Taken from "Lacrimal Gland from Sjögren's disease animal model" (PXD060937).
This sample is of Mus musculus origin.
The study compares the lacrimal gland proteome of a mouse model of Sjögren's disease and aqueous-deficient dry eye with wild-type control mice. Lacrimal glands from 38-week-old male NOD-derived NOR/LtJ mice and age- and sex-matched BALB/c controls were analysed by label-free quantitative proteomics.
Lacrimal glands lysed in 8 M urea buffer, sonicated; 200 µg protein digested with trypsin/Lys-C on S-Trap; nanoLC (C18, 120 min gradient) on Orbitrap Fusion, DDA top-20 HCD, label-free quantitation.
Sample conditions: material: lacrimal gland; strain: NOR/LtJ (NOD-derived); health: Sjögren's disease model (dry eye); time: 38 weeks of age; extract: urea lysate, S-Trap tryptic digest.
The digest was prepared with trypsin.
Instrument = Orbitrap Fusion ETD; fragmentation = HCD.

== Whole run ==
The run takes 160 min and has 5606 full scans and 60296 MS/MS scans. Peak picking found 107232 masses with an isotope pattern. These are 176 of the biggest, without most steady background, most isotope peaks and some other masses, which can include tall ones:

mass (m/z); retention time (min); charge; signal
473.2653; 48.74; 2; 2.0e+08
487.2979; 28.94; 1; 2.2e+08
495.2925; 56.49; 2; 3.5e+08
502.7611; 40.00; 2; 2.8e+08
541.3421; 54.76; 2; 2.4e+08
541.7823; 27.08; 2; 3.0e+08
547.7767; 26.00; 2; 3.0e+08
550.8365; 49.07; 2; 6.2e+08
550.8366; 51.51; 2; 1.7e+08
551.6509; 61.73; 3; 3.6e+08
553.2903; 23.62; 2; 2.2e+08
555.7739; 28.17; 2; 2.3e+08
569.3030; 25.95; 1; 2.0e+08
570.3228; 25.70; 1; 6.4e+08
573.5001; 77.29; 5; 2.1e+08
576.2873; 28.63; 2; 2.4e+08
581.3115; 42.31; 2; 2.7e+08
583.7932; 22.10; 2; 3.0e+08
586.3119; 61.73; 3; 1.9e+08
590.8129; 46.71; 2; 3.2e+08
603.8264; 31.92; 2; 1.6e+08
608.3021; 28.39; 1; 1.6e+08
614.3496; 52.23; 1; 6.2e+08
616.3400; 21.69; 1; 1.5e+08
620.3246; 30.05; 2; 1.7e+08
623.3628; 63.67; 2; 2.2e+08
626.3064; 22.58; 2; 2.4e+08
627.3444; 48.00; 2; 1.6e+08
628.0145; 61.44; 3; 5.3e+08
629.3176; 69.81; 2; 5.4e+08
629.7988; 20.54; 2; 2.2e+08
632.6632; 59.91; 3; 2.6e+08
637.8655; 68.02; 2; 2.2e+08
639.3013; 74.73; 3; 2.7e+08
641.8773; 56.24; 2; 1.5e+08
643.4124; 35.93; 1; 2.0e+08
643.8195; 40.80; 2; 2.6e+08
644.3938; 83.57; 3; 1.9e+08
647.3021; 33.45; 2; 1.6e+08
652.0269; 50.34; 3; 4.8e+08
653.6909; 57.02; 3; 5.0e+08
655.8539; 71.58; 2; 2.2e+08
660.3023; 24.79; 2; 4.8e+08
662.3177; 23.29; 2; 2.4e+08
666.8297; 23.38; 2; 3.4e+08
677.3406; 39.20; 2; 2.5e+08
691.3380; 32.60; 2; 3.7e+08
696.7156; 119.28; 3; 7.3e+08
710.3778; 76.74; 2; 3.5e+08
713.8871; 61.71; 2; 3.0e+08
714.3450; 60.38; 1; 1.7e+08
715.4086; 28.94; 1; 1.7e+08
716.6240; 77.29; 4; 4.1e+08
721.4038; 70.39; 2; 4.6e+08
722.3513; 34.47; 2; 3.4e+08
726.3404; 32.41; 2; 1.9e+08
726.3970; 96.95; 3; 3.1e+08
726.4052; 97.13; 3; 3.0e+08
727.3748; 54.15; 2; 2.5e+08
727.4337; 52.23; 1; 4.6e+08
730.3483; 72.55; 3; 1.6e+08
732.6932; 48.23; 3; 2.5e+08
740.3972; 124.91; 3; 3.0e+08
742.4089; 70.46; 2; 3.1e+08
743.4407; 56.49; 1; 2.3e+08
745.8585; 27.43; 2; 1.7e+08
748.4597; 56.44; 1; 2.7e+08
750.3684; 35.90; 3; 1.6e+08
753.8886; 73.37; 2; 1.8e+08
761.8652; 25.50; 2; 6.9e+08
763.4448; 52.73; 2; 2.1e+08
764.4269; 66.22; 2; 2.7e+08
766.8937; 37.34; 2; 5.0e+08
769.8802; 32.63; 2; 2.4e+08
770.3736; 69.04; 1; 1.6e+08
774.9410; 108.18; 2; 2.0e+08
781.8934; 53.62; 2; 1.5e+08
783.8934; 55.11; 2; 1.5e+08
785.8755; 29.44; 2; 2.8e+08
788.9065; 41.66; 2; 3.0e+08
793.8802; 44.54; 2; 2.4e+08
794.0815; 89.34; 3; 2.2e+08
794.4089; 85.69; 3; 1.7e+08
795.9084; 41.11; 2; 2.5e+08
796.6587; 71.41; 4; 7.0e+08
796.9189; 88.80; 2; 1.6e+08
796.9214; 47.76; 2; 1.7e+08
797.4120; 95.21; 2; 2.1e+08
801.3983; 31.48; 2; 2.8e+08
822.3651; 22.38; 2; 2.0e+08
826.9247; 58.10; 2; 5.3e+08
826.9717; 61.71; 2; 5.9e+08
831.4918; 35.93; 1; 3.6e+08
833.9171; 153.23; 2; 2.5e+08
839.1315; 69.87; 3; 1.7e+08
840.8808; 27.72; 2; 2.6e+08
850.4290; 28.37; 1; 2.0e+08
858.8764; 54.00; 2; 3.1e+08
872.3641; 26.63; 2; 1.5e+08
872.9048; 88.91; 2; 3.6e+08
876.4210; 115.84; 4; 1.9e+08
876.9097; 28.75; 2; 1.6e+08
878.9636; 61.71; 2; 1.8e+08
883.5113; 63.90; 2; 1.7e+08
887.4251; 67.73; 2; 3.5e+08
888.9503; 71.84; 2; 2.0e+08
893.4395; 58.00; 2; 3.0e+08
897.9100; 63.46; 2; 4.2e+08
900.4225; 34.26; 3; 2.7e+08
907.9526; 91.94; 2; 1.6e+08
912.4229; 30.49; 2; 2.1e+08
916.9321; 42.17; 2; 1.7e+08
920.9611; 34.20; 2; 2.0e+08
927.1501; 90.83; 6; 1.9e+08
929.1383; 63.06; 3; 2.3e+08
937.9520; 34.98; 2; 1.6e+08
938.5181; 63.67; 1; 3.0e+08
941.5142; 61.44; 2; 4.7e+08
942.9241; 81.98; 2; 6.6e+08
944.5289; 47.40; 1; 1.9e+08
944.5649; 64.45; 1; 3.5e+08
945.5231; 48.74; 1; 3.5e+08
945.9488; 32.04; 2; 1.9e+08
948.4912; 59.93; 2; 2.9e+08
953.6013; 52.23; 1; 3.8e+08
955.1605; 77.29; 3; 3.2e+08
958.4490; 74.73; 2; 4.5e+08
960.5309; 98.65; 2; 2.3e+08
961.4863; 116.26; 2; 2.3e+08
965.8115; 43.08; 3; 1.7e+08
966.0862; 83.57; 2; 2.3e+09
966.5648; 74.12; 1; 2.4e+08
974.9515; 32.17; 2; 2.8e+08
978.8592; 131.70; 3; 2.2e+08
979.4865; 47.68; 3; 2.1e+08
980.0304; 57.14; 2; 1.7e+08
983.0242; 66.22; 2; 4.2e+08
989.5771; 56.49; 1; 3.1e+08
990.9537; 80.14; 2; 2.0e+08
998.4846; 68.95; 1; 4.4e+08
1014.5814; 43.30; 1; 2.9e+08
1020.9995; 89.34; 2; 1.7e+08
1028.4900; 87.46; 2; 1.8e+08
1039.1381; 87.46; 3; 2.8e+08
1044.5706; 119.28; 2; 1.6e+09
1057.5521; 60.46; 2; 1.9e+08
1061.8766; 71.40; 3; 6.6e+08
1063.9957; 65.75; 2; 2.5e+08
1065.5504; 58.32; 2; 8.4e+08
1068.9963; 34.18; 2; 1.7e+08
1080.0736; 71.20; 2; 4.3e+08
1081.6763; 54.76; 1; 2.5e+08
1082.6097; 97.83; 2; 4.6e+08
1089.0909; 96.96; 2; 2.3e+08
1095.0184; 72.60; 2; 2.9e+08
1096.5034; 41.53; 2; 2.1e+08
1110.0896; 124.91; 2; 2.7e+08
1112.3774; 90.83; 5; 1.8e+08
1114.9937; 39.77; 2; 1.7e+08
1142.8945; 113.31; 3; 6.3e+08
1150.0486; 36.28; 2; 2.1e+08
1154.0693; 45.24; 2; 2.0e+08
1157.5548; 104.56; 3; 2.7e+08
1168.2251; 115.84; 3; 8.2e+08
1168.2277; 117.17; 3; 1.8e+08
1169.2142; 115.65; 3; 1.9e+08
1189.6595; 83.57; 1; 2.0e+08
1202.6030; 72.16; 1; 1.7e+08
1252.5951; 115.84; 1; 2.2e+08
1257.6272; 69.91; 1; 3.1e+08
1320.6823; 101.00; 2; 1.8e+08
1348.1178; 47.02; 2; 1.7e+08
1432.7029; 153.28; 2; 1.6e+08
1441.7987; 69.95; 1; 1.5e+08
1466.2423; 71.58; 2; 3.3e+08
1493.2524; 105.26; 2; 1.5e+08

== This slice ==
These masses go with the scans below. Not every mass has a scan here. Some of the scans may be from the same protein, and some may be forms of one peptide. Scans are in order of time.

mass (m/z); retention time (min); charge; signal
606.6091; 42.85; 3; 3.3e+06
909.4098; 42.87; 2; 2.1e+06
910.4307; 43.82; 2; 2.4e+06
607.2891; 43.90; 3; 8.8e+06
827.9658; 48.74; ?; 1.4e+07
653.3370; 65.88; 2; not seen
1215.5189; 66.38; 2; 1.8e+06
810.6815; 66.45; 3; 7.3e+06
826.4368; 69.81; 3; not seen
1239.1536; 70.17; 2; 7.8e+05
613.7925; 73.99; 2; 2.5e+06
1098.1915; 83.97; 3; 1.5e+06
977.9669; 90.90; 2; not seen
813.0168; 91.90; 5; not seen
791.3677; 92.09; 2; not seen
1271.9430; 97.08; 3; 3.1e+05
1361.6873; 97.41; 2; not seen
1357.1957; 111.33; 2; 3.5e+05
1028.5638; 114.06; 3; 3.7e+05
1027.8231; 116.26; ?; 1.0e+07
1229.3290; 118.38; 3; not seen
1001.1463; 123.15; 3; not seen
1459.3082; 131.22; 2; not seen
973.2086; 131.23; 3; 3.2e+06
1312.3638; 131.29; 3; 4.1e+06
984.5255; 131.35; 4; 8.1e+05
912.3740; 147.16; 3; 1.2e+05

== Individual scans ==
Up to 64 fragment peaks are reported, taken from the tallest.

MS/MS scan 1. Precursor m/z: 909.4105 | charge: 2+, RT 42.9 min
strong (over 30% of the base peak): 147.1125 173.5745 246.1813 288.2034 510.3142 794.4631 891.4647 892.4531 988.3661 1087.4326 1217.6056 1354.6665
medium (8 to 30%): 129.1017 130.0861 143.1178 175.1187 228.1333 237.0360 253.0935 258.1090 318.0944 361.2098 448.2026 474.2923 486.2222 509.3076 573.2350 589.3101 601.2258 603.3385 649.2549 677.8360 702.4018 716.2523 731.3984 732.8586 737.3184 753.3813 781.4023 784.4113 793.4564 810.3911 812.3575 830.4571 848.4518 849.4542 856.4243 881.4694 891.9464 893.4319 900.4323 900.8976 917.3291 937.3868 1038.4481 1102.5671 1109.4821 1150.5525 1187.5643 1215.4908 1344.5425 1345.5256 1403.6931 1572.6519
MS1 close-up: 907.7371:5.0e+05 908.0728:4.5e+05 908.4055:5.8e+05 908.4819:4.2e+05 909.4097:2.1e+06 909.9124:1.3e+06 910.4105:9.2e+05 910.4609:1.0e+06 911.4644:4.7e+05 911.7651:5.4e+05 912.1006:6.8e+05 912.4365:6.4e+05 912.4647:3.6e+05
Sequences that fit:
#1 C(mmts)SVQHDSNAVQELDVK (0.99)
Protein: Ig-like domain-containing protein (Q9DCD9)
Ions assigned: y1 at 147.1125; y2 at 246.1813; y3 at 361.2098; y4 at 474.2923; y5 at 603.3385; y6 at 731.3984; y7 at 830.4571; y10 at 1102.5671; y11 at 1217.6056; y12 at 1354.6665; y12²⁺ at 677.8360; b2 at 237.0360; b5 at 601.2258; b6 at 716.2523; b8 at 917.3291; b9 at 988.3661; b10 at 1087.4326; b11 at 1215.4908; b12 at 1344.5425; b14 at 1572.6519; y1-H2O at 129.1017; y1-NH3 at 130.0861; y13-H2O²⁺ at 732.8586; b3-H2O at 318.0944; precursor-NH3²⁺ at 900.8976; internal QELD at 486.2222

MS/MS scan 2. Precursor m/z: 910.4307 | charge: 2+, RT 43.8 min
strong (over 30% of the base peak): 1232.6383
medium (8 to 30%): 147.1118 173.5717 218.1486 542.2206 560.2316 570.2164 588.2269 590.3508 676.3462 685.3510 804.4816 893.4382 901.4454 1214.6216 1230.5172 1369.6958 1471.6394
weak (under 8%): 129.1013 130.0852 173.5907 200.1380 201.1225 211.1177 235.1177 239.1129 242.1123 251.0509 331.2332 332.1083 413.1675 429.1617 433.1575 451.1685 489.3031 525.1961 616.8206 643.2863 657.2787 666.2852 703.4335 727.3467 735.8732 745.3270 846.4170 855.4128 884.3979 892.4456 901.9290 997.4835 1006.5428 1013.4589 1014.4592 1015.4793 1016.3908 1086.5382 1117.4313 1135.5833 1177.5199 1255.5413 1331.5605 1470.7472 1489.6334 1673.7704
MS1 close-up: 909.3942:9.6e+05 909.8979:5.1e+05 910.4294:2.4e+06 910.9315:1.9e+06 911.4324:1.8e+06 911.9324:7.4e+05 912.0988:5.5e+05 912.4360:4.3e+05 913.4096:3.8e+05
Sequences that fit:
#1 C(mmts)TVTHPESDTLTGTIAK (0.99)
Protein: Ig-like domain-containing protein (Q9DCD9)
Ions assigned: y1 at 147.1118; y2 at 218.1486; y3 at 331.2332; y5 at 489.3031; y6 at 590.3508; y7 at 703.4335; y8 at 804.4816; y10 at 1006.5428; y11 at 1135.5833; y12 at 1232.6383; y12²⁺ at 616.8206; y13 at 1369.6958; y13²⁺ at 685.3510; y14 at 1470.7472; y14²⁺ at 735.8732; b2 at 251.0509; b4 at 451.1685; b5 at 588.2269; b9 at 1016.3908; b10 at 1117.4313; b11 at 1230.5172; b12 at 1331.5605; b12²⁺ at 666.2852; b14 at 1489.6334; b14²⁺ at 745.3270; b16 at 1673.7704; y1-H2O at 129.1013; y1-NH3 at 130.0852; y2-H2O at 200.1380; y2-NH3 at 201.1225; y12-H2O at 1214.6216; y13-H2O²⁺ at 676.3462; b3-H2O at 332.1083; b4-H2O at 433.1575; b5-H2O at 570.2164; b12-H2O²⁺ at 657.2787; a5 at 560.2316; precursor-NH3²⁺ at 901.9290; internal TH-CO at 211.1177; internal HP at 235.1177; internal TH at 239.1129; internal PESD at 429.1617

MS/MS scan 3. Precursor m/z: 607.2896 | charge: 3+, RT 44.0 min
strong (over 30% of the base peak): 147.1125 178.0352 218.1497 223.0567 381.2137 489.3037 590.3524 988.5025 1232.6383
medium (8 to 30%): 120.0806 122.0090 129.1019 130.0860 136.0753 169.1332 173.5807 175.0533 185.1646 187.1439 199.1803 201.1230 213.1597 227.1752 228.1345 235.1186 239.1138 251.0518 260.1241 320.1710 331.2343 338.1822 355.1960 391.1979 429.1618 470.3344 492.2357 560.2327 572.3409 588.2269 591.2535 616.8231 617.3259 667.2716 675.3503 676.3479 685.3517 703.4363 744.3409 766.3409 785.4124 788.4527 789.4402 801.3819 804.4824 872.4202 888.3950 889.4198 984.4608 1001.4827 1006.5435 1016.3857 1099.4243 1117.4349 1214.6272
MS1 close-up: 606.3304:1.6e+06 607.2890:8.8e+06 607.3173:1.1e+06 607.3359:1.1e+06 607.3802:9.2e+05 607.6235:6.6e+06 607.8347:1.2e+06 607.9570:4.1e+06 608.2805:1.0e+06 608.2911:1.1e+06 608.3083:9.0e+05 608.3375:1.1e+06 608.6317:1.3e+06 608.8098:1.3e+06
The same neutral mass as scan 2, at another charge and at about the same time. Recurring here: that scan's y5, y6, y7, y8, y10, y12, y12²⁺ and y13²⁺.
Sequences that fit:
#1 C(mmts)TVTHPESDTLTGTIAK (0.99)
Protein: Ig-like domain-containing protein (Q9DCD9)
Ions assigned: y1 at 147.1125; y2 at 218.1497; y3 at 331.2343; y5 at 489.3037; y6 at 590.3524; y7 at 703.4363; y8 at 804.4824; y10 at 1006.5435; y12 at 1232.6383; y12²⁺ at 616.8231; y13²⁺ at 685.3517; y15²⁺ at 785.4124; b2 at 251.0518; b5 at 588.2269; b9 at 1016.3857; b10 at 1117.4349; y1-H2O at 129.1019; y1-NH3 at 130.0860; y2-NH3 at 201.1230; y6-H2O at 572.3409; y12-H2O at 1214.6272; y13-H2O²⁺ at 676.3479; b6-H2O at 667.2716; b10-H2O at 1099.4243; a1 at 122.0090; a2 at 223.0567; a5 at 560.2327; internal HP at 235.1186; internal TH at 239.1138; internal TGT at 260.1241; internal VTH-H2O at 320.1710; internal VTH at 338.1822; internal PESD at 429.1618; y12²⁺ 13C at 617.3259

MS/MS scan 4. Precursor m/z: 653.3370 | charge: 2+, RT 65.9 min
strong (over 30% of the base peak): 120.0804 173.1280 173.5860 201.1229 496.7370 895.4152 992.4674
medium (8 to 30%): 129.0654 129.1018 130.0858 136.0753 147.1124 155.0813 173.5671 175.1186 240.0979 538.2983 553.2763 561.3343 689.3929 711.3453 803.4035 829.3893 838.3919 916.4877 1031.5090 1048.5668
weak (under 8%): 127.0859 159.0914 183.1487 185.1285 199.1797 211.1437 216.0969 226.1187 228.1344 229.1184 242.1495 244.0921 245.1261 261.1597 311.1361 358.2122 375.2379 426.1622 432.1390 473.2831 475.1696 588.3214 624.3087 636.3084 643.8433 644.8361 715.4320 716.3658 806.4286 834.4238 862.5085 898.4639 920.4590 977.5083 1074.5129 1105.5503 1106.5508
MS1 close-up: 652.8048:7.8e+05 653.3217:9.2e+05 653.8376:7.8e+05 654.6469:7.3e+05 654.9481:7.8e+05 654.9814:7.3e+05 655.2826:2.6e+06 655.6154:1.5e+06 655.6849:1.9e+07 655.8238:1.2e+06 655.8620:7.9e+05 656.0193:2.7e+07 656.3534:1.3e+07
Sequences that fit:
#1 SLLPGC(mmts)QSVISR (0.99)
Protein: Persulfide dioxygenase ETHE1, mitochondrial (Ethe1, Q9DCM0)
Ions assigned: y1 at 175.1186; y3 at 375.2379; y5 at 561.3343; y6 at 689.3929; y7 at 838.3919; y8 at 895.4152; y9 at 992.4674; y9²⁺ at 496.7370; y10 at 1105.5503; y10²⁺ at 553.2763; b2 at 201.1229; y2-NH3 at 245.1261; y3-NH3 at 358.2122; a2 at 173.1280; internal PG-CO at 127.0859; internal PG at 155.0813; internal LP-CO at 183.1487; internal LP at 211.1437; internal QS at 216.0969; internal PGC(mmts)Q at 432.1390; y10 13C at 1106.5508

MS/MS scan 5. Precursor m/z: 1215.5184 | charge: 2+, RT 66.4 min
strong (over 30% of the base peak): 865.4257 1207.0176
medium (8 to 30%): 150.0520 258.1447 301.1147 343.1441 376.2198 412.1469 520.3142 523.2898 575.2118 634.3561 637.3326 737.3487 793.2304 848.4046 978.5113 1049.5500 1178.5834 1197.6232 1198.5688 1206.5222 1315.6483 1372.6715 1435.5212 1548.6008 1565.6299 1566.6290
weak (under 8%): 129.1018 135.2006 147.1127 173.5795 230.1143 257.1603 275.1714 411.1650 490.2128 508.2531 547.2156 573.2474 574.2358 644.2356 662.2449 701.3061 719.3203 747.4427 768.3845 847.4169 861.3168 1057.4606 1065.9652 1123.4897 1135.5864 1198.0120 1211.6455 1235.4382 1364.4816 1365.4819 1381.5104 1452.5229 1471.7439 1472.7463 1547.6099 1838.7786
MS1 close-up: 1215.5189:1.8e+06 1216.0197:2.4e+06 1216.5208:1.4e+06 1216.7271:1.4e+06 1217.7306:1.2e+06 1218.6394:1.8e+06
Sequences that fit:
#1 QGDQYSC(mmts)MVGHEALPMNFTQK (0.99)
Protein: Ig-like domain-containing protein (Q9DCD9)
Ions assigned: y1 at 147.1127; y2 at 275.1714; y3 at 376.2198; y4 at 523.2898; y5 at 637.3326; y6 at 768.3845; y7 at 865.4257; y8 at 978.5113; y9 at 1049.5500; y10 at 1178.5834; y11 at 1315.6483; y12 at 1372.6715; y13 at 1471.7439; b3 at 301.1147; b12 at 1381.5104; b13 at 1452.5229; b14 at 1565.6299; y1-H2O at 129.1018; y2-H2O at 257.1603; y2-NH3 at 258.1447; y7-H2O at 847.4169; y7-NH3 at 848.4046; b4-H2O at 411.1650; b4-NH3 at 412.1469; b5-H2O at 574.2358; b5-NH3 at 575.2118; b6-NH3 at 662.2449; b11-NH3 at 1235.4382; b12-NH3 at 1364.4816; b13-NH3 at 1435.5212; b14-H2O at 1547.6099; b14-NH3 at 1548.6008; precursor-H2O²⁺ at 1206.5222; precursor-NH3²⁺ at 1207.0176; internal TQ at 230.1143; internal PMN at 343.1441; internal PMNF at 490.2128; internal PMNFTQ at 719.3203; b12-NH3 13C at 1365.4819; y13 13C at 1472.7463; b14 13C at 1566.6290

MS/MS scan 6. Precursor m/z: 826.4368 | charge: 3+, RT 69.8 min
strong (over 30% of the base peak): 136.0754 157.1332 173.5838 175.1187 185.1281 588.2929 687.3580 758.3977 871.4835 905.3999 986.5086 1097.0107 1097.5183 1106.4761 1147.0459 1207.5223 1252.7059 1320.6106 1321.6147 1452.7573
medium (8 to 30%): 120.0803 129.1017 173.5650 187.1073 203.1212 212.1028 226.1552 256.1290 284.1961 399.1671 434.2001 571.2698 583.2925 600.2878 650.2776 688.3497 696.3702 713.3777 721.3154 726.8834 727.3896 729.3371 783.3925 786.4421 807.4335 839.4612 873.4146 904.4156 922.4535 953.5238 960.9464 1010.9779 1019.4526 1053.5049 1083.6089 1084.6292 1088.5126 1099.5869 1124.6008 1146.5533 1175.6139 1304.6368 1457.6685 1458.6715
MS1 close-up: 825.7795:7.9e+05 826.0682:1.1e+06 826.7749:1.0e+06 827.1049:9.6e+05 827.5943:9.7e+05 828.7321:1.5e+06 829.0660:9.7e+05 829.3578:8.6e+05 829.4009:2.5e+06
Sequences that fit:
#1 VMDNLNLPKPQQIDIAVPANMR (0.90)
Protein: Persulfide dioxygenase ETHE1, mitochondrial (Ethe1, Q9DCM0)
Ions assigned: y1 at 175.1187; y5 at 588.2929; y6 at 687.3580; y7 at 758.3977; y8 at 871.4835; y9 at 986.5086; y10 at 1099.5869; y13 at 1452.7573; y13²⁺ at 726.8834; y15²⁺ at 839.4612; y5-NH3 at 571.2698; a2 at 203.1212; y13²⁺ 13C at 727.3896
Probably co-isolated: ALVSSVIDSFHITSNPSASESGDR [z=3] - b2 at 185.1281; b3 at 284.1961; y4 at 434.2001; y6 at 650.2776; y7 at 721.3154; y9 at 905.3999; y11 at 1106.4761; y12 at 1207.5223; y14 at 1457.6685

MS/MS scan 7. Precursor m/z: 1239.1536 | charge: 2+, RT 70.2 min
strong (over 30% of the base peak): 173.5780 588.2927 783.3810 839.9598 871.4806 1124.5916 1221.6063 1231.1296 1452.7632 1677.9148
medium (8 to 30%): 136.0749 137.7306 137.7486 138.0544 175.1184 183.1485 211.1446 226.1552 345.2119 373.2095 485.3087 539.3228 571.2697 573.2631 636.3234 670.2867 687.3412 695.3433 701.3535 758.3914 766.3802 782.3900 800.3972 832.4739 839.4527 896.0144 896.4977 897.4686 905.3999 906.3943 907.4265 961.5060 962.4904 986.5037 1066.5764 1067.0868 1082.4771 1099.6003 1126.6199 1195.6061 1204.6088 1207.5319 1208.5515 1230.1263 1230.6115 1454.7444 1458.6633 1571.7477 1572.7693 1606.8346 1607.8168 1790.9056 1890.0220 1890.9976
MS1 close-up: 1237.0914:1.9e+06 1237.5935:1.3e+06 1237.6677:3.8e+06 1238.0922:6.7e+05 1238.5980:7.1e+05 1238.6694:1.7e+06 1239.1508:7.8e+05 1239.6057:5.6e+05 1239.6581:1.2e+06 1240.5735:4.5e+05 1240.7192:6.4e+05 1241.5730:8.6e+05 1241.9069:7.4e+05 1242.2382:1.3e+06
Same neutral mass as scan 6, in a different charge state and at about the same time. Shared peaks include that scan's y1, y5, y7, y8, y9, y10, y13 and y15²⁺.
Sequences that fit:
#1 VMDNLNLPKPQQIDIAVPANMR (0.99)
Protein: Persulfide dioxygenase ETHE1, mitochondrial (Ethe1, Q9DCM0)
Ions assigned: y1 at 175.1184; y5 at 588.2927; y7 at 758.3914; y8 at 871.4806; y9 at 986.5037; y10 at 1099.6003; y13 at 1452.7632; y15 at 1677.9148; y15²⁺ at 839.4527; y16²⁺ at 896.0144; y19²⁺ at 1066.5764; b5 at 573.2631; b7 at 800.3972; b14 at 1606.8346; b17 at 1890.0220; y5-NH3 at 571.2697; b6-NH3 at 670.2867; b7-H2O at 782.3900; b7-NH3 at 783.3810; precursor-H2O²⁺ at 1230.1263; y19²⁺ 13C at 1067.0868

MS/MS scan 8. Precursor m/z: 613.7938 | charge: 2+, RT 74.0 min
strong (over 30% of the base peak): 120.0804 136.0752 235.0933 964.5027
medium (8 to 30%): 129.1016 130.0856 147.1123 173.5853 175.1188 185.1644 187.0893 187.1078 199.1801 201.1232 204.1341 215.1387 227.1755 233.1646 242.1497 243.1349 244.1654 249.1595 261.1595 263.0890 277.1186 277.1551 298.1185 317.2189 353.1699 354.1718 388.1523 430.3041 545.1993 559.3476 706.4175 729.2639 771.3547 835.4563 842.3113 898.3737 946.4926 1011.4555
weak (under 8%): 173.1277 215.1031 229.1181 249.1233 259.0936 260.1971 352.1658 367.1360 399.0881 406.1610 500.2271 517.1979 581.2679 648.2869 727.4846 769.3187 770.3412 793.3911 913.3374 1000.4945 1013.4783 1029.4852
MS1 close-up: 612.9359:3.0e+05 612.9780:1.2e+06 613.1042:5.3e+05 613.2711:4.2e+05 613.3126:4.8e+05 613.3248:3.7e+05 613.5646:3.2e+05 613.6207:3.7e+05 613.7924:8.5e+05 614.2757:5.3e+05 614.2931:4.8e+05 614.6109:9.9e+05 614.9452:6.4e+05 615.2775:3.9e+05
Sequences that fit:
#1 C(mmts)LEEFELLGK (0.99)
Protein: Eukaryotic translation initiation factor 3 subunit C (Eif3c, Q8R1B4)
Ions assigned: y1 at 147.1123; y2 at 204.1341; y3 at 317.2189; y4 at 430.3041; y5 at 559.3476; y6 at 706.4175; y7 at 835.4563; y8 at 964.5027; b2 at 263.0890; y1-H2O at 129.1016; y1-NH3 at 130.0856; y2-NH3 at 187.1078; y8-H2O at 946.4926; a2 at 235.0933; internal EEF-H2O at 388.1523; internal EEF at 406.1610; immonium F at 120.0804

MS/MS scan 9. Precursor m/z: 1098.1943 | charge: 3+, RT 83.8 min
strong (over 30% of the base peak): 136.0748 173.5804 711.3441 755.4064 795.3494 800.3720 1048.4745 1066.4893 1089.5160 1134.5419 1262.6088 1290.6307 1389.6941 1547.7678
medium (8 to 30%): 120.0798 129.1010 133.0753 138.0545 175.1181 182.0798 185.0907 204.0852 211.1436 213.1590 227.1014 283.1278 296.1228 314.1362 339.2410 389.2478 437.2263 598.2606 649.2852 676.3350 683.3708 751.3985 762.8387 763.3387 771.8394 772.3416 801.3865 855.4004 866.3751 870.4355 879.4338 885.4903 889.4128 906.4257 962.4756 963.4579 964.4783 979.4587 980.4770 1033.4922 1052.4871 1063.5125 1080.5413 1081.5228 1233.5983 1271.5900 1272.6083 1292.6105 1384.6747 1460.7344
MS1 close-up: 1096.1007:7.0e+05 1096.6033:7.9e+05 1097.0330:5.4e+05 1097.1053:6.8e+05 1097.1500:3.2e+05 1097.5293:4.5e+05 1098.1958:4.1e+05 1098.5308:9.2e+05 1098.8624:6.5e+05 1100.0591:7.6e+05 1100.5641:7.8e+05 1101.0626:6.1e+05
Sequences that fit:
#1 WLHGNEELSPESYLVFEPLKEPGEGATTY (0.90)
Protein: Ig-like domain-containing protein (Q9DCD9)
Ions assigned: y1 at 182.0798; y2 at 283.1278; y8 at 795.3494; y10 at 1052.4871; y12 at 1262.6088; b3 at 437.2263; b7 at 866.3751; b8 at 979.4587; b9 at 1066.4893; b13²⁺ at 771.8394; b9-H2O at 1048.4745; b13-H2O²⁺ at 762.8387; b13-NH3²⁺ at 763.3387; immonium F at 120.0798; immonium Y at 136.0748; b13²⁺ 13C at 772.3416

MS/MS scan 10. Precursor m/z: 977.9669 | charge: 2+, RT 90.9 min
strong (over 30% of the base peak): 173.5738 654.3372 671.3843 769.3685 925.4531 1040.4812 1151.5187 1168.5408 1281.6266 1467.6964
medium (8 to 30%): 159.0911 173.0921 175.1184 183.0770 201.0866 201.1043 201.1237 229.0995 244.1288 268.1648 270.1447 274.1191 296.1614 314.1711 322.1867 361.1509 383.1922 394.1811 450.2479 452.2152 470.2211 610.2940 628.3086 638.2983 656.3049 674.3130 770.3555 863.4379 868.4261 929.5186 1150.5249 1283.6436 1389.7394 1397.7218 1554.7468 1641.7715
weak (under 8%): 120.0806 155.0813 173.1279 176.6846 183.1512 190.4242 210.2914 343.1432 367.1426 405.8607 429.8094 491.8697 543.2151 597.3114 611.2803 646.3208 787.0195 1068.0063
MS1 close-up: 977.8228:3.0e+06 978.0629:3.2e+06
Sequences that fit:
#1 EALSSWLQDGVDGFQFR (0.99)
Protein: Amino acid transporter heavy chain SLC3A2 (Slc3a2, P10852)
Ions assigned: y1 at 175.1184; y2 at 322.1867; y3 at 450.2479; y4 at 597.3114; y5 at 654.3372; y6 at 769.3685; y7 at 868.4261; y8 at 925.4531; y9 at 1040.4812; y10 at 1168.5408; y11 at 1281.6266; y12 at 1467.6964; y13 at 1554.7468; y14 at 1641.7715; b2 at 201.0866; b3 at 314.1711; b6 at 674.3130; y10-H2O at 1150.5249; y10-NH3 at 1151.5187; b2-H2O at 183.0770; b3-H2O at 296.1614; b4-H2O at 383.1922; b5-H2O at 470.2211; b6-H2O at 656.3049; a2 at 173.0921; a6 at 646.3208; internal LS-CO at 173.1279; internal LS at 201.1237; internal SW at 274.1191; internal SSW-H2O at 343.1432; internal SSW at 361.1509; immonium F at 120.0806; immonium W at 159.0911

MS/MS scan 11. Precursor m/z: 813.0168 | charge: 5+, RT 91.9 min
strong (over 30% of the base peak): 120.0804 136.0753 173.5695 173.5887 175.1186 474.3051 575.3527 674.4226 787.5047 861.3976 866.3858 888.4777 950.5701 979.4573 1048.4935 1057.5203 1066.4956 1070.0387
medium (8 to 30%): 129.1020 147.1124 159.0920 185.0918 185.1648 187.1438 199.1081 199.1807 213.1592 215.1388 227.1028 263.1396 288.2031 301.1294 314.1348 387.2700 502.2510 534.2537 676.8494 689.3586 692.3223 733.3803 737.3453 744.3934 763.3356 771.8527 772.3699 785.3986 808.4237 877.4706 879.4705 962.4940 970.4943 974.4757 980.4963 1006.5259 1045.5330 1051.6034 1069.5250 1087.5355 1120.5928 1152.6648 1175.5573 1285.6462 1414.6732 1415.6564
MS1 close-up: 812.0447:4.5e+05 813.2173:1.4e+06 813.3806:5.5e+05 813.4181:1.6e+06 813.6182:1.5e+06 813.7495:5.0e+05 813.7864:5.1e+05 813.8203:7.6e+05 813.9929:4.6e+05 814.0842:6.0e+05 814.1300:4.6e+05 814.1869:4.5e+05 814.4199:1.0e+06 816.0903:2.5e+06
Against scan 9, this peptide measures about 768.49 Da heavier. Recurring here: scan 9's b7, b8, b9 and b13²⁺. Shifted by that mass: that scan's y1 to 950.5701 (y8 here), y2 to 1051.6034 (y9 here).
Sequences that fit:
#1 WLHGNEELSPESYLVFEPLKEPGEGATTYLVTSVLR (0.90)
Protein: Ig-like domain-containing protein (Q9DCD9)
Ions assigned: y1 at 175.1186; y2 at 288.2031; y3 at 387.2700; y4 at 474.3051; y5 at 575.3527; y6 at 674.4226; y7 at 787.5047; y8 at 950.5701; y9 at 1051.6034; y10 at 1152.6648; b6 at 737.3453; b7 at 866.3858; b8 at 979.4573; b9 at 1066.4956; b13²⁺ at 771.8527; b9-H2O at 1048.4935; b13-NH3²⁺ at 763.3356; internal SP at 185.0918; internal LV-CO at 185.1648; internal PE-CO at 199.1081; internal LV at 213.1592; internal PE at 227.1028; internal SPE at 314.1348; immonium F at 120.0804; immonium Y at 136.0753; immonium W at 159.0920

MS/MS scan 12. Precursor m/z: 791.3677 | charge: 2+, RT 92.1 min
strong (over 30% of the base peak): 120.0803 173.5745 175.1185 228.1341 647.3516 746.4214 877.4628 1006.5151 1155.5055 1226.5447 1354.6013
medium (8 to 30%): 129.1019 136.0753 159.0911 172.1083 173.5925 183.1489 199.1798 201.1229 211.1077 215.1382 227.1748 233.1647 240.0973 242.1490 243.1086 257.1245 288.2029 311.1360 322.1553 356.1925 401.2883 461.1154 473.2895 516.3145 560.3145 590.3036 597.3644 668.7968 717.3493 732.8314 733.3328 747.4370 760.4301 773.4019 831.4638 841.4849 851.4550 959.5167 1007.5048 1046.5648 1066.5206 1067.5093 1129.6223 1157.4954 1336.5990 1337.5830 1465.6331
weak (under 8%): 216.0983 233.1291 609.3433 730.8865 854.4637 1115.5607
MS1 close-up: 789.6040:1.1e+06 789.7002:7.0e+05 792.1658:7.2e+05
Sequences that fit:
#1 VQQAC(mmts)EMVMDILR (0.99)
Protein: Far upstream element-binding protein 2 (Khsrp, Q3U0V1)
Ions assigned: y1 at 175.1185; y2 at 288.2029; y3 at 401.2883; y4 at 516.3145; y5 at 647.3516; y6 at 746.4214; y7 at 877.4628; y8 at 1006.5151; y9 at 1155.5055; y10 at 1226.5447; y11 at 1354.6013; b2 at 228.1341; b3 at 356.1925; y11-H2O at 1336.5990; y11-NH3 at 1337.5830; y11-H2O²⁺ at 668.7968; y12-NH3 at 1465.6331; y12-H2O²⁺ at 732.8314; b2-NH3 at 211.1077; internal IL-CO at 199.1798; internal IL at 227.1748; internal QQ at 257.1245; y12-H2O²⁺ 13C at 733.3328

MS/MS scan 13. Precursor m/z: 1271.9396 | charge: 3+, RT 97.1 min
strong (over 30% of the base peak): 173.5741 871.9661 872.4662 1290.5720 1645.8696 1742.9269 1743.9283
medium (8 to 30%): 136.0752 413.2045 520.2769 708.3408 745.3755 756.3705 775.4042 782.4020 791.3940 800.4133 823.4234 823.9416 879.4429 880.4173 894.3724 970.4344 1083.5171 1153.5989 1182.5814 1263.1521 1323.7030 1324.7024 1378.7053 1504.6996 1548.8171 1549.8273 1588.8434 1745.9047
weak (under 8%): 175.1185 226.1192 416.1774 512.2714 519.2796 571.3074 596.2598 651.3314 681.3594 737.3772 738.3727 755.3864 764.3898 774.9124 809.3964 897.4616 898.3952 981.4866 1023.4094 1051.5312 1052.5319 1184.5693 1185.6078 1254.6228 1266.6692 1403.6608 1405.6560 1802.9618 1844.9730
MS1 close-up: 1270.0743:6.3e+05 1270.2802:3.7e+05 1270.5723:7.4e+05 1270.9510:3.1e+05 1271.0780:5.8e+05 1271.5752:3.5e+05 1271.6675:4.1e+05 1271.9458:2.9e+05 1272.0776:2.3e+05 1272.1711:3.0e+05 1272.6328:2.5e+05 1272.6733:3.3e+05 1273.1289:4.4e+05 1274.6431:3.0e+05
Sequences that fit:
#1 DITTVNFPPALASGGGYTMSSQLTLPAVEC(mmts)PEGESVK isolated at M+1 (0.90)
Protein: Ig-like domain-containing protein (Q9DCD9)
Ions assigned: y5 at 519.2796; y7 at 745.3755; y8 at 894.3724; y9 at 1023.4094; y12 at 1290.5720; y13 at 1403.6608; y14 at 1504.6996; y15²⁺ at 809.3964; b7 at 791.3940; y28-H2O²⁺ at 1405.6560; b4-H2O at 413.2045; b5-H2O at 512.2714; immonium Y at 136.0752

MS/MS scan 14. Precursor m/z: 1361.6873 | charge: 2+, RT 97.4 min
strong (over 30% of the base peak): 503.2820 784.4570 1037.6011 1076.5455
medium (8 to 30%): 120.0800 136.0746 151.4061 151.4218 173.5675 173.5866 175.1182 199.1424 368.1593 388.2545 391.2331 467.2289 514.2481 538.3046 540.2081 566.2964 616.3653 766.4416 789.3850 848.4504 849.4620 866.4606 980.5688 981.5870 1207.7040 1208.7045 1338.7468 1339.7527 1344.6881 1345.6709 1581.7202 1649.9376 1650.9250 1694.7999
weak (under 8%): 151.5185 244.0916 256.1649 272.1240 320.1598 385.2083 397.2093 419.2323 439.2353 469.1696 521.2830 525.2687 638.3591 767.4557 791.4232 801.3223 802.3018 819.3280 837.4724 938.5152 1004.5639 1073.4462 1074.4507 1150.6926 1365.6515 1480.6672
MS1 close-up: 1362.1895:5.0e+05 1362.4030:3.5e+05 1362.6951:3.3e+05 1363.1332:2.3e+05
Sequences that fit:
#1 VVGYFVSGC(mmts)DPTIMGIGPVPAIN(deam)GALK (0.99)
Protein: 3-ketoacyl-CoA thiolase, mitochondrial (Acaa2, Q8BWT1)
Ions assigned: y4 at 388.2545; y5 at 503.2820; y6 at 616.3653; y8 at 784.4570; y10 at 980.5688; y11 at 1037.6011; y12 at 1150.6926; y13 at 1207.7040; y14 at 1338.7468; y17 at 1649.9376; b2 at 199.1424; b3 at 256.1649; b4 at 419.2323; b5 at 566.2964; b10 at 1073.4462; a4 at 391.2331; a5 at 538.3046; internal N(deam)GA at 244.0916; internal VGY at 320.1598; internal GYF at 368.1593; internal PAIN(deam) at 397.2093; internal VGYF at 467.2289; internal PAIN(deam)GA at 525.2687; immonium F at 120.0800; immonium Y at 136.0746; b10 13C at 1074.4507; y13 13C at 1208.7045; y14 13C at 1339.7527

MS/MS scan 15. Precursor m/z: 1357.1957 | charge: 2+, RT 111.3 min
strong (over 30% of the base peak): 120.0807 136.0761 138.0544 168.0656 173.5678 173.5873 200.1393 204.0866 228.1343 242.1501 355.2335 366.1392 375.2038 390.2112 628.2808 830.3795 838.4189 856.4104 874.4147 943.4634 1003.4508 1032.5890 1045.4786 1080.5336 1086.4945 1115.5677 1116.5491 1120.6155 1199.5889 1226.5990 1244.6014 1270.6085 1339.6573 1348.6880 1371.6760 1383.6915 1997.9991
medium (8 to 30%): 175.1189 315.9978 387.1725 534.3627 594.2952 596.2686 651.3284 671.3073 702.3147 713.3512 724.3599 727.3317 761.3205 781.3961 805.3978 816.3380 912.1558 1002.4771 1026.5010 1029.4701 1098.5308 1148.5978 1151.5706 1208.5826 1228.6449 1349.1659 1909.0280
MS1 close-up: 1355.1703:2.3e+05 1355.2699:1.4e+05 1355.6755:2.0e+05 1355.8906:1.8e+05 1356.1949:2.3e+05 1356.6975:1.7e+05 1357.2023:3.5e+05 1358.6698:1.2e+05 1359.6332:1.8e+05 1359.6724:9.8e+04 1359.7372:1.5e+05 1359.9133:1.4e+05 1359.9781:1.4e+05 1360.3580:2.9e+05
Sequences that fit:
#1 YGQVTPLEIDILYQLADLYN(deam)ASGR (0.65)
#2 MQVTMALASLVGKAPDFNEEHLRR (0.10)
The fragments do not clearly separate these candidates.
Protein: Electrogenic aspartate/glutamate antiporter SLC25A12, mitochondrial (Slc25a12, Q8BH59), if the peptide is right
Ions assigned, taking the likeliest candidate: y1 at 175.1189; y4 at 390.2112; y7 at 781.3961; y10 at 1080.5336; y11 at 1208.5826; y12 at 1371.6760; b10 at 1116.5491; b10-H2O at 1098.5308; precursor-NH3²⁺ at 1348.6880; immonium Y at 136.0761

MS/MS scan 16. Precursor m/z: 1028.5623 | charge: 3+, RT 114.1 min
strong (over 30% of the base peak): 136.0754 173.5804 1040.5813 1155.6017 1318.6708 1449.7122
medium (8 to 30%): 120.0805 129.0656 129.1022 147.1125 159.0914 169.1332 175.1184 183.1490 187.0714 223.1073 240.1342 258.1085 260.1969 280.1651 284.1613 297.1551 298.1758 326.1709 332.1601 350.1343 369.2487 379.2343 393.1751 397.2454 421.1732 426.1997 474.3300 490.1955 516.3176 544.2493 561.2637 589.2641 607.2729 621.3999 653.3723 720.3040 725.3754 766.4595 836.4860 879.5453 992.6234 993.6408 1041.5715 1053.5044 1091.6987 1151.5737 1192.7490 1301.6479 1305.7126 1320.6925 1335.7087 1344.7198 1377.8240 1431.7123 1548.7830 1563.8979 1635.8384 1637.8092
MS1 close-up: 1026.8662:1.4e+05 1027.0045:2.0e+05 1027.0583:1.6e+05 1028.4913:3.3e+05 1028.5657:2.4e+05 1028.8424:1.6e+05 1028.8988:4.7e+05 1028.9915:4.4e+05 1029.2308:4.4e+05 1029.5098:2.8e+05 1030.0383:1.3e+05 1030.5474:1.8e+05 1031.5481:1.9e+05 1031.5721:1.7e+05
Sequences that fit:
#1 LPSVPVEWNEINAAWGQTVLLLHALANK (0.99)
Protein: Beclin-1 (Becn1, O88597)
Ions assigned: y1 at 147.1125; y5 at 516.3176; y6 at 653.3723; y7 at 766.4595; y8 at 879.5453; y9 at 992.6234; y10 at 1091.6987; y11 at 1192.7490; y13 at 1377.8240; y14 at 1563.8979; b3 at 298.1758; b4 at 397.2454; b10 at 1151.5737; b13 at 1449.7122; y1-H2O at 129.1022; y24-NH3²⁺ at 1335.7087; b3-H2O at 280.1651; b4-H2O at 379.2343; b13-H2O at 1431.7123; a2 at 183.1490; a4 at 369.2487; internal PSV at 284.1613; internal PVE at 326.1709; immonium W at 159.0914
Probably co-isolated: AGEYSVMYDGFNTFTILK [z=2] - b2 at 129.0656; b3 at 258.1085; y2 at 260.1969; b4 at 421.1732; y4 at 474.3300; b6 at 607.2729; y5 at 621.3999; y7 at 836.4860; y9 at 1040.5813; y10 at 1155.6017; y11 at 1318.6708; y13 at 1548.7830

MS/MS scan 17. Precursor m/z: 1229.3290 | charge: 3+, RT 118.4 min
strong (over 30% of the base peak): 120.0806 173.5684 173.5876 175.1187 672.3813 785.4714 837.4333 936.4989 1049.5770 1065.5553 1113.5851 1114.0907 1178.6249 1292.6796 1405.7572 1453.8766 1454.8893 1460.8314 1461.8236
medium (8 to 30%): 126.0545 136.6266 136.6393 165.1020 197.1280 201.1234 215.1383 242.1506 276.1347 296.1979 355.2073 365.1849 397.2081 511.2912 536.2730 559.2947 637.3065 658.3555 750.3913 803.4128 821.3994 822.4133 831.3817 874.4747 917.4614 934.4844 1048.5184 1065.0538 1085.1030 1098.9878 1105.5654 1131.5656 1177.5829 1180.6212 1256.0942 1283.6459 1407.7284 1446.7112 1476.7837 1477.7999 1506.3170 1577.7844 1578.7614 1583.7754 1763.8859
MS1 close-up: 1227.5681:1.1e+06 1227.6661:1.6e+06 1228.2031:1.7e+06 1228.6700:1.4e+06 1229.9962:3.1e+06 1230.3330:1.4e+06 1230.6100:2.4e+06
Sequences that fit:
#1 ITVNTFPPQVHLLPPPSEELALNELVSLTC(mmts)LVR (0.90)
Protein: Ig-like domain-containing protein (Q9DCD9)
Ions assigned: y1 at 175.1187; y4 at 536.2730; y5 at 637.3065; y6 at 750.3913; y7 at 837.4333; y8 at 936.4989; y9 at 1049.5770; y10 at 1178.6249; y11 at 1292.6796; y12 at 1405.7572; y13 at 1476.7837; y19²⁺ at 1065.0538; y20²⁺ at 1113.5851; b2 at 215.1383; b13 at 1460.8314; b2-H2O at 197.1280; b3-H2O at 296.1979; b5-H2O at 511.2912; b6-H2O at 658.3555; internal PPQVH at 559.2947; internal PPQVHL at 672.3813; immonium F at 120.0806; y19²⁺ 13C at 1065.5553; y20²⁺ 13C at 1114.0907; b13 13C at 1461.8236

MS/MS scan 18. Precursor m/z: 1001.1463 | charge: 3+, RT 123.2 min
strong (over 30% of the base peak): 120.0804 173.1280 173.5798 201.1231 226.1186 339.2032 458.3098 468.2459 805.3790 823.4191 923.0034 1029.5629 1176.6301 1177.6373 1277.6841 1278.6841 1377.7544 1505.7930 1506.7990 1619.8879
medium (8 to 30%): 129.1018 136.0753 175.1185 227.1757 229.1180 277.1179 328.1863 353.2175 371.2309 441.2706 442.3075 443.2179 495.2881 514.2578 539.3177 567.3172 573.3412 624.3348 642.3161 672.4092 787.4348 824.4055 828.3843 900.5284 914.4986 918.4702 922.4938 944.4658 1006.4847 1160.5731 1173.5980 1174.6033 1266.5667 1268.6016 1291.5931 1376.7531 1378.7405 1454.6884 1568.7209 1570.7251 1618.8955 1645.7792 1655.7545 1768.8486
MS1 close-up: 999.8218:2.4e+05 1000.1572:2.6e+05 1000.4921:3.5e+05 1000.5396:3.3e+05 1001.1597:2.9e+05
Sequences that fit:
#1 SLLGVFEEDATAISNYMNQLYQAMHR (0.99)
Protein: DCC-interacting protein 13-alpha (Appl1, Q8K3H0)
Ions assigned: y1 at 175.1185; y3 at 443.2179; y4 at 514.2578; y5 at 642.3161; y6 at 805.3790; y7 at 918.4702; y9 at 1160.5731; y10 at 1291.5931; y11 at 1454.6884; y12 at 1568.7209; y13 at 1655.7545; y13²⁺ at 828.3843; y14 at 1768.8486; y17²⁺ at 1006.4847; y21²⁺ at 1266.5667; b2 at 201.1231; b4 at 371.2309; b4-H2O at 353.2175; a2 at 173.1280; immonium F at 120.0804; immonium Y at 136.0753

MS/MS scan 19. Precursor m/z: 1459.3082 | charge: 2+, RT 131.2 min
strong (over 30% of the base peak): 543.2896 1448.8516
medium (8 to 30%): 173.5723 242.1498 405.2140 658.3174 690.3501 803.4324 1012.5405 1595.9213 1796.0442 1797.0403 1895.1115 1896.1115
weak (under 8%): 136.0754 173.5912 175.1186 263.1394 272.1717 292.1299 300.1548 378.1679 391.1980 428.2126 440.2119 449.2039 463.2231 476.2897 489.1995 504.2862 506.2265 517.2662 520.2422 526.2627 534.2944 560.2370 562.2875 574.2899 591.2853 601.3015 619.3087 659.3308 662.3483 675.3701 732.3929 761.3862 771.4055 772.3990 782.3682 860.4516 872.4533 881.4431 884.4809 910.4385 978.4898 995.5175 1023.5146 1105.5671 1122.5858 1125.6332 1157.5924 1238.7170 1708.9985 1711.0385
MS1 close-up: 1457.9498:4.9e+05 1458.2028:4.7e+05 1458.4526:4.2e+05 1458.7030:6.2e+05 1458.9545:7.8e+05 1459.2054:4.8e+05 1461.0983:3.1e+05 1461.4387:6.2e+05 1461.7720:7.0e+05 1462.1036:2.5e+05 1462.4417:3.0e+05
Sequences that fit:
#1 LQYVDALGYVSLFPLLLQLLDPSSPR (0.99)
Protein: Mannosyl-oligosaccharide glucosidase (Mogs, Q80UM7)
Ions assigned: y1 at 175.1186; y2 at 272.1717; y5 at 543.2896; y6 at 658.3174; y7 at 771.4055; y8 at 884.4809; y9 at 1012.5405; y10 at 1125.6332; y11 at 1238.7170; y13 at 1448.8516; y14 at 1595.9213; y15 at 1708.9985; y16 at 1796.0442; y17 at 1895.1115; b2 at 242.1498; b3 at 405.2140; b4 at 504.2862; b5 at 619.3087; b6 at 690.3501; b7 at 803.4324; b8 at 860.4516; b9 at 1023.5146; b10 at 1122.5858; y5-NH3 at 526.2627; y9-NH3 at 995.5175; b5-H2O at 601.3015; b10-NH3 at 1105.5671; a4 at 476.2897; a6 at 662.3483; internal YV at 263.1394; internal QY at 292.1299; internal DAL at 300.1548; internal YVD at 378.1679; internal QYV at 391.1980; internal YVDA at 449.2039; internal QYVD at 506.2265; immonium Y at 136.0754; y16 13C at 1797.0403; y17 13C at 1896.1115

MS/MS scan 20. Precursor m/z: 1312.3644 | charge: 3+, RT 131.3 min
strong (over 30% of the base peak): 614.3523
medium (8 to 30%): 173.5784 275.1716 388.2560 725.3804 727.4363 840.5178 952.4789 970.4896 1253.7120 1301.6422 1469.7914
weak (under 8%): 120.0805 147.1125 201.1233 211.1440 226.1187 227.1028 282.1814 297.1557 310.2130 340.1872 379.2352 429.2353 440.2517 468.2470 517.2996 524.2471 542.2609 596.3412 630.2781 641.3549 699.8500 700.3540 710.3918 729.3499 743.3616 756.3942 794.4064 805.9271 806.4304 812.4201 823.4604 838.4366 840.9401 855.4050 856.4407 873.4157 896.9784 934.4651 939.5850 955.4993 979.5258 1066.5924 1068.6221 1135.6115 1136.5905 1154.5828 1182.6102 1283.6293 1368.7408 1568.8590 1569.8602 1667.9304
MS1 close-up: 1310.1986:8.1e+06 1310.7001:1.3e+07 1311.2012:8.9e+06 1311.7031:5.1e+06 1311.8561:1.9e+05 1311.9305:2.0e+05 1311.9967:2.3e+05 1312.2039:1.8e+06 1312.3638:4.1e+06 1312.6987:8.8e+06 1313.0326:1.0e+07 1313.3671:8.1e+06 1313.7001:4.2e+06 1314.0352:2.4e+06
Sequences that fit:
#1 VTVEPQASGTPSFPLVSLFFYVVTDGQEVLLPEIGAK (0.99)
Protein: Mannosyl-oligosaccharide glucosidase (Mogs, Q80UM7)
Ions assigned: y1 at 147.1125; y3 at 275.1716; y4 at 388.2560; y5 at 517.2996; y6 at 614.3523; y7 at 727.4363; y8 at 840.5178; y9 at 939.5850; y10 at 1068.6221; y12 at 1253.7120; y13 at 1368.7408; y14 at 1469.7914; y15 at 1568.8590; y16 at 1667.9304; b2 at 201.1233; b4 at 429.2353; b7 at 725.3804; b8 at 812.4201; b10 at 970.4896; b12 at 1154.5828; b13 at 1301.6422; y6-H2O at 596.3412; b3-H2O at 282.1814; b8-H2O at 794.4064; b10-H2O at 952.4789; b13-H2O at 1283.6293; internal PL at 211.1440; internal PQ at 226.1187; internal EP at 227.1028; internal PQA at 297.1557; internal PLV at 310.2130; internal LPE at 340.1872; internal PEIGA at 468.2470; internal PQASGT at 542.2609; immonium F at 120.0805; y15 13C at 1569.8602

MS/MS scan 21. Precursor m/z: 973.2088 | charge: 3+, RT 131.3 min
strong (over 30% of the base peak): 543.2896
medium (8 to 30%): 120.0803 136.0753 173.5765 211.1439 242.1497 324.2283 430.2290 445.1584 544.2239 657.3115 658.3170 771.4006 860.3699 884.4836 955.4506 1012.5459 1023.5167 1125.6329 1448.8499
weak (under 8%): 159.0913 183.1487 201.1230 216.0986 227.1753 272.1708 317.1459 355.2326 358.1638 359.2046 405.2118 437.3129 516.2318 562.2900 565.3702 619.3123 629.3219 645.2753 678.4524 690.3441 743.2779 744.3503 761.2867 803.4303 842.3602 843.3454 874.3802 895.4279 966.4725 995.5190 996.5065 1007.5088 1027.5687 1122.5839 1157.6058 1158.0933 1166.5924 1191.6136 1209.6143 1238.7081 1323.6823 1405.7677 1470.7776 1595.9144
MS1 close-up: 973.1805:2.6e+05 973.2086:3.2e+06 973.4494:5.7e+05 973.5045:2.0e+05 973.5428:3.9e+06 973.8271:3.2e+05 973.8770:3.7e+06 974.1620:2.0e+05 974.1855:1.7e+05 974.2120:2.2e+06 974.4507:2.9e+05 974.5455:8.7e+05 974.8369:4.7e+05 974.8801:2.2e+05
The same neutral mass as scan 19, at another charge and at about the same time. Shared peaks include that scan's y6, y7, y8, y9, y10, y11, y13 and y14.
Sequences that fit:
#1 LQYVDALGYVSLFPLLLQLLDPSSPR (0.99)
Protein: Mannosyl-oligosaccharide glucosidase (Mogs, Q80UM7)
Ions assigned: y2 at 272.1708; y3 at 359.2046; y5 at 543.2896; y6 at 658.3170; y7 at 771.4006; y8 at 884.4836; y9 at 1012.5459; y10 at 1125.6329; y11 at 1238.7081; y13 at 1448.8499; y14 at 1595.9144; b2 at 242.1497; b3 at 405.2118; b5 at 619.3123; b6 at 690.3441; b7 at 803.4303; b9 at 1023.5167; b10 at 1122.5839; b11 at 1209.6143; y9-NH3 at 995.5190; b11-H2O at 1191.6136; internal PL-CO at 183.1487; internal SL at 201.1230; internal PL at 211.1439; internal LL at 227.1753; internal PLL at 324.2283; internal LLQ at 355.2326; internal PLLL at 437.3129; internal PLLLQ at 565.3702; internal PLLLQL at 678.4524; immonium F at 120.0803; immonium Y at 136.0753

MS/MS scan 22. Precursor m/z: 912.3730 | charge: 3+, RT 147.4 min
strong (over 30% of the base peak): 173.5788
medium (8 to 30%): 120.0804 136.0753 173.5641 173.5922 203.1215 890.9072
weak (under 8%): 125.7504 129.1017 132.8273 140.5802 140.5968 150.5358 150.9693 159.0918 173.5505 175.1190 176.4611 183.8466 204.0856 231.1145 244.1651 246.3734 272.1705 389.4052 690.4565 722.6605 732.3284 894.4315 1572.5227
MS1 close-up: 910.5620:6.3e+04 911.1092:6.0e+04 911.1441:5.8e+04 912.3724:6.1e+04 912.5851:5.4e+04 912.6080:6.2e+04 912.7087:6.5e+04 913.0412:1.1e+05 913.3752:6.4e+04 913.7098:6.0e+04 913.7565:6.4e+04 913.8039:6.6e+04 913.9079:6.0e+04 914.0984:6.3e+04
Sequences that fit: unassigned

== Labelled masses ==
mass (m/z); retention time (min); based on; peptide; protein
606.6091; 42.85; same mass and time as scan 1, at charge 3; C(mmts)SVQHDSNAVQELDVK; Ig-like domain-containing protein (Q9DCD9)
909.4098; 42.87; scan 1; C(mmts)SVQHDSNAVQELDVK; Ig-like domain-containing protein (Q9DCD9)
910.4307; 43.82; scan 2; C(mmts)TVTHPESDTLTGTIAK; Ig-like domain-containing protein (Q9DCD9)
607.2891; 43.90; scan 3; C(mmts)TVTHPESDTLTGTIAK; Ig-like domain-containing protein (Q9DCD9)
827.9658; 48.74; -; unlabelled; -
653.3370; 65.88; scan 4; SLLPGC(mmts)QSVISR; Ethe1
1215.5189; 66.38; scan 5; QGDQYSC(mmts)MVGHEALPMNFTQK; Ig-like domain-containing protein (Q9DCD9)
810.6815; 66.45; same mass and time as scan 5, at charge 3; QGDQYSC(mmts)MVGHEALPMNFTQK; Ig-like domain-containing protein (Q9DCD9)
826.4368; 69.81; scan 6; VMDNLNLPKPQQIDIAVPANMR; Ethe1
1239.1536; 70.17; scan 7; VMDNLNLPKPQQIDIAVPANMR; Ethe1
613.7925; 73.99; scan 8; C(mmts)LEEFELLGK; Eif3c
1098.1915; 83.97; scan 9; WLHGNEELSPESYLVFEPLKEPGEGATTY; Ig-like domain-containing protein (Q9DCD9)
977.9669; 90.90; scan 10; EALSSWLQDGVDGFQFR; Slc3a2
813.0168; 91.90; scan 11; WLHGNEELSPESYLVFEPLKEPGEGATTYLVTSVLR; Ig-like domain-containing protein (Q9DCD9)
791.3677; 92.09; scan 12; VQQAC(mmts)EMVMDILR; Khsrp
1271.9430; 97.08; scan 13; DITTVNFPPALASGGGYTMSSQLTLPAVEC(mmts)PEGESVK isolated at M+1; Ig-like domain-containing protein (Q9DCD9)
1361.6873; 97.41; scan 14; VVGYFVSGC(mmts)DPTIMGIGPVPAIN(deam)GALK; Acaa2
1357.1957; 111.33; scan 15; YGQVTPLEIDILYQLADLYN(deam)ASGR (uncertain); Slc25a12, if the peptide is right
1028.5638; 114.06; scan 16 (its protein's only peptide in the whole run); LPSVPVEWNEINAAWGQTVLLLHALANK; Becn1 (rests on one peptide)
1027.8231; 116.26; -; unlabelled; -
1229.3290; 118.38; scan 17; ITVNTFPPQVHLLPPPSEELALNELVSLTC(mmts)LVR; Ig-like domain-containing protein (Q9DCD9)
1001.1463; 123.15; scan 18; SLLGVFEEDATAISNYMNQLYQAMHR; Appl1
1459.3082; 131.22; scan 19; LQYVDALGYVSLFPLLLQLLDPSSPR; Mogs
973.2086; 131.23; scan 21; LQYVDALGYVSLFPLLLQLLDPSSPR; Mogs
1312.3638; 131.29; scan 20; VTVEPQASGTPSFPLVSLFFYVVTDGQEVLLPEIGAK; Mogs
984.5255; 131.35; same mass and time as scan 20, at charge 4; VTVEPQASGTPSFPLVSLFFYVVTDGQEVLLPEIGAK; Mogs
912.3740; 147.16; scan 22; unlabelled; -

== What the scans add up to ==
- Scans 1, 2, 3, 5, 9, 11, 13 and 17: 7 peptides of Ig-like domain-containing protein (Q9DCD9). These scans cover residues 129-181, 277-326, 337-372 and 380-400 of its 426 residues.
- Scans 4, 6 and 7: 2 peptides of Persulfide dioxygenase ETHE1, mitochondrial (Ethe1, Q9DCM0). These scans cover residues 93-104 and 225-246 of its 254 residues.
- Scans 19, 20 and 21: 2 peptides of Mannosyl-oligosaccharide glucosidase (Mogs, Q80UM7). These scans cover residues 187-223 and 680-705 of its 834 residues.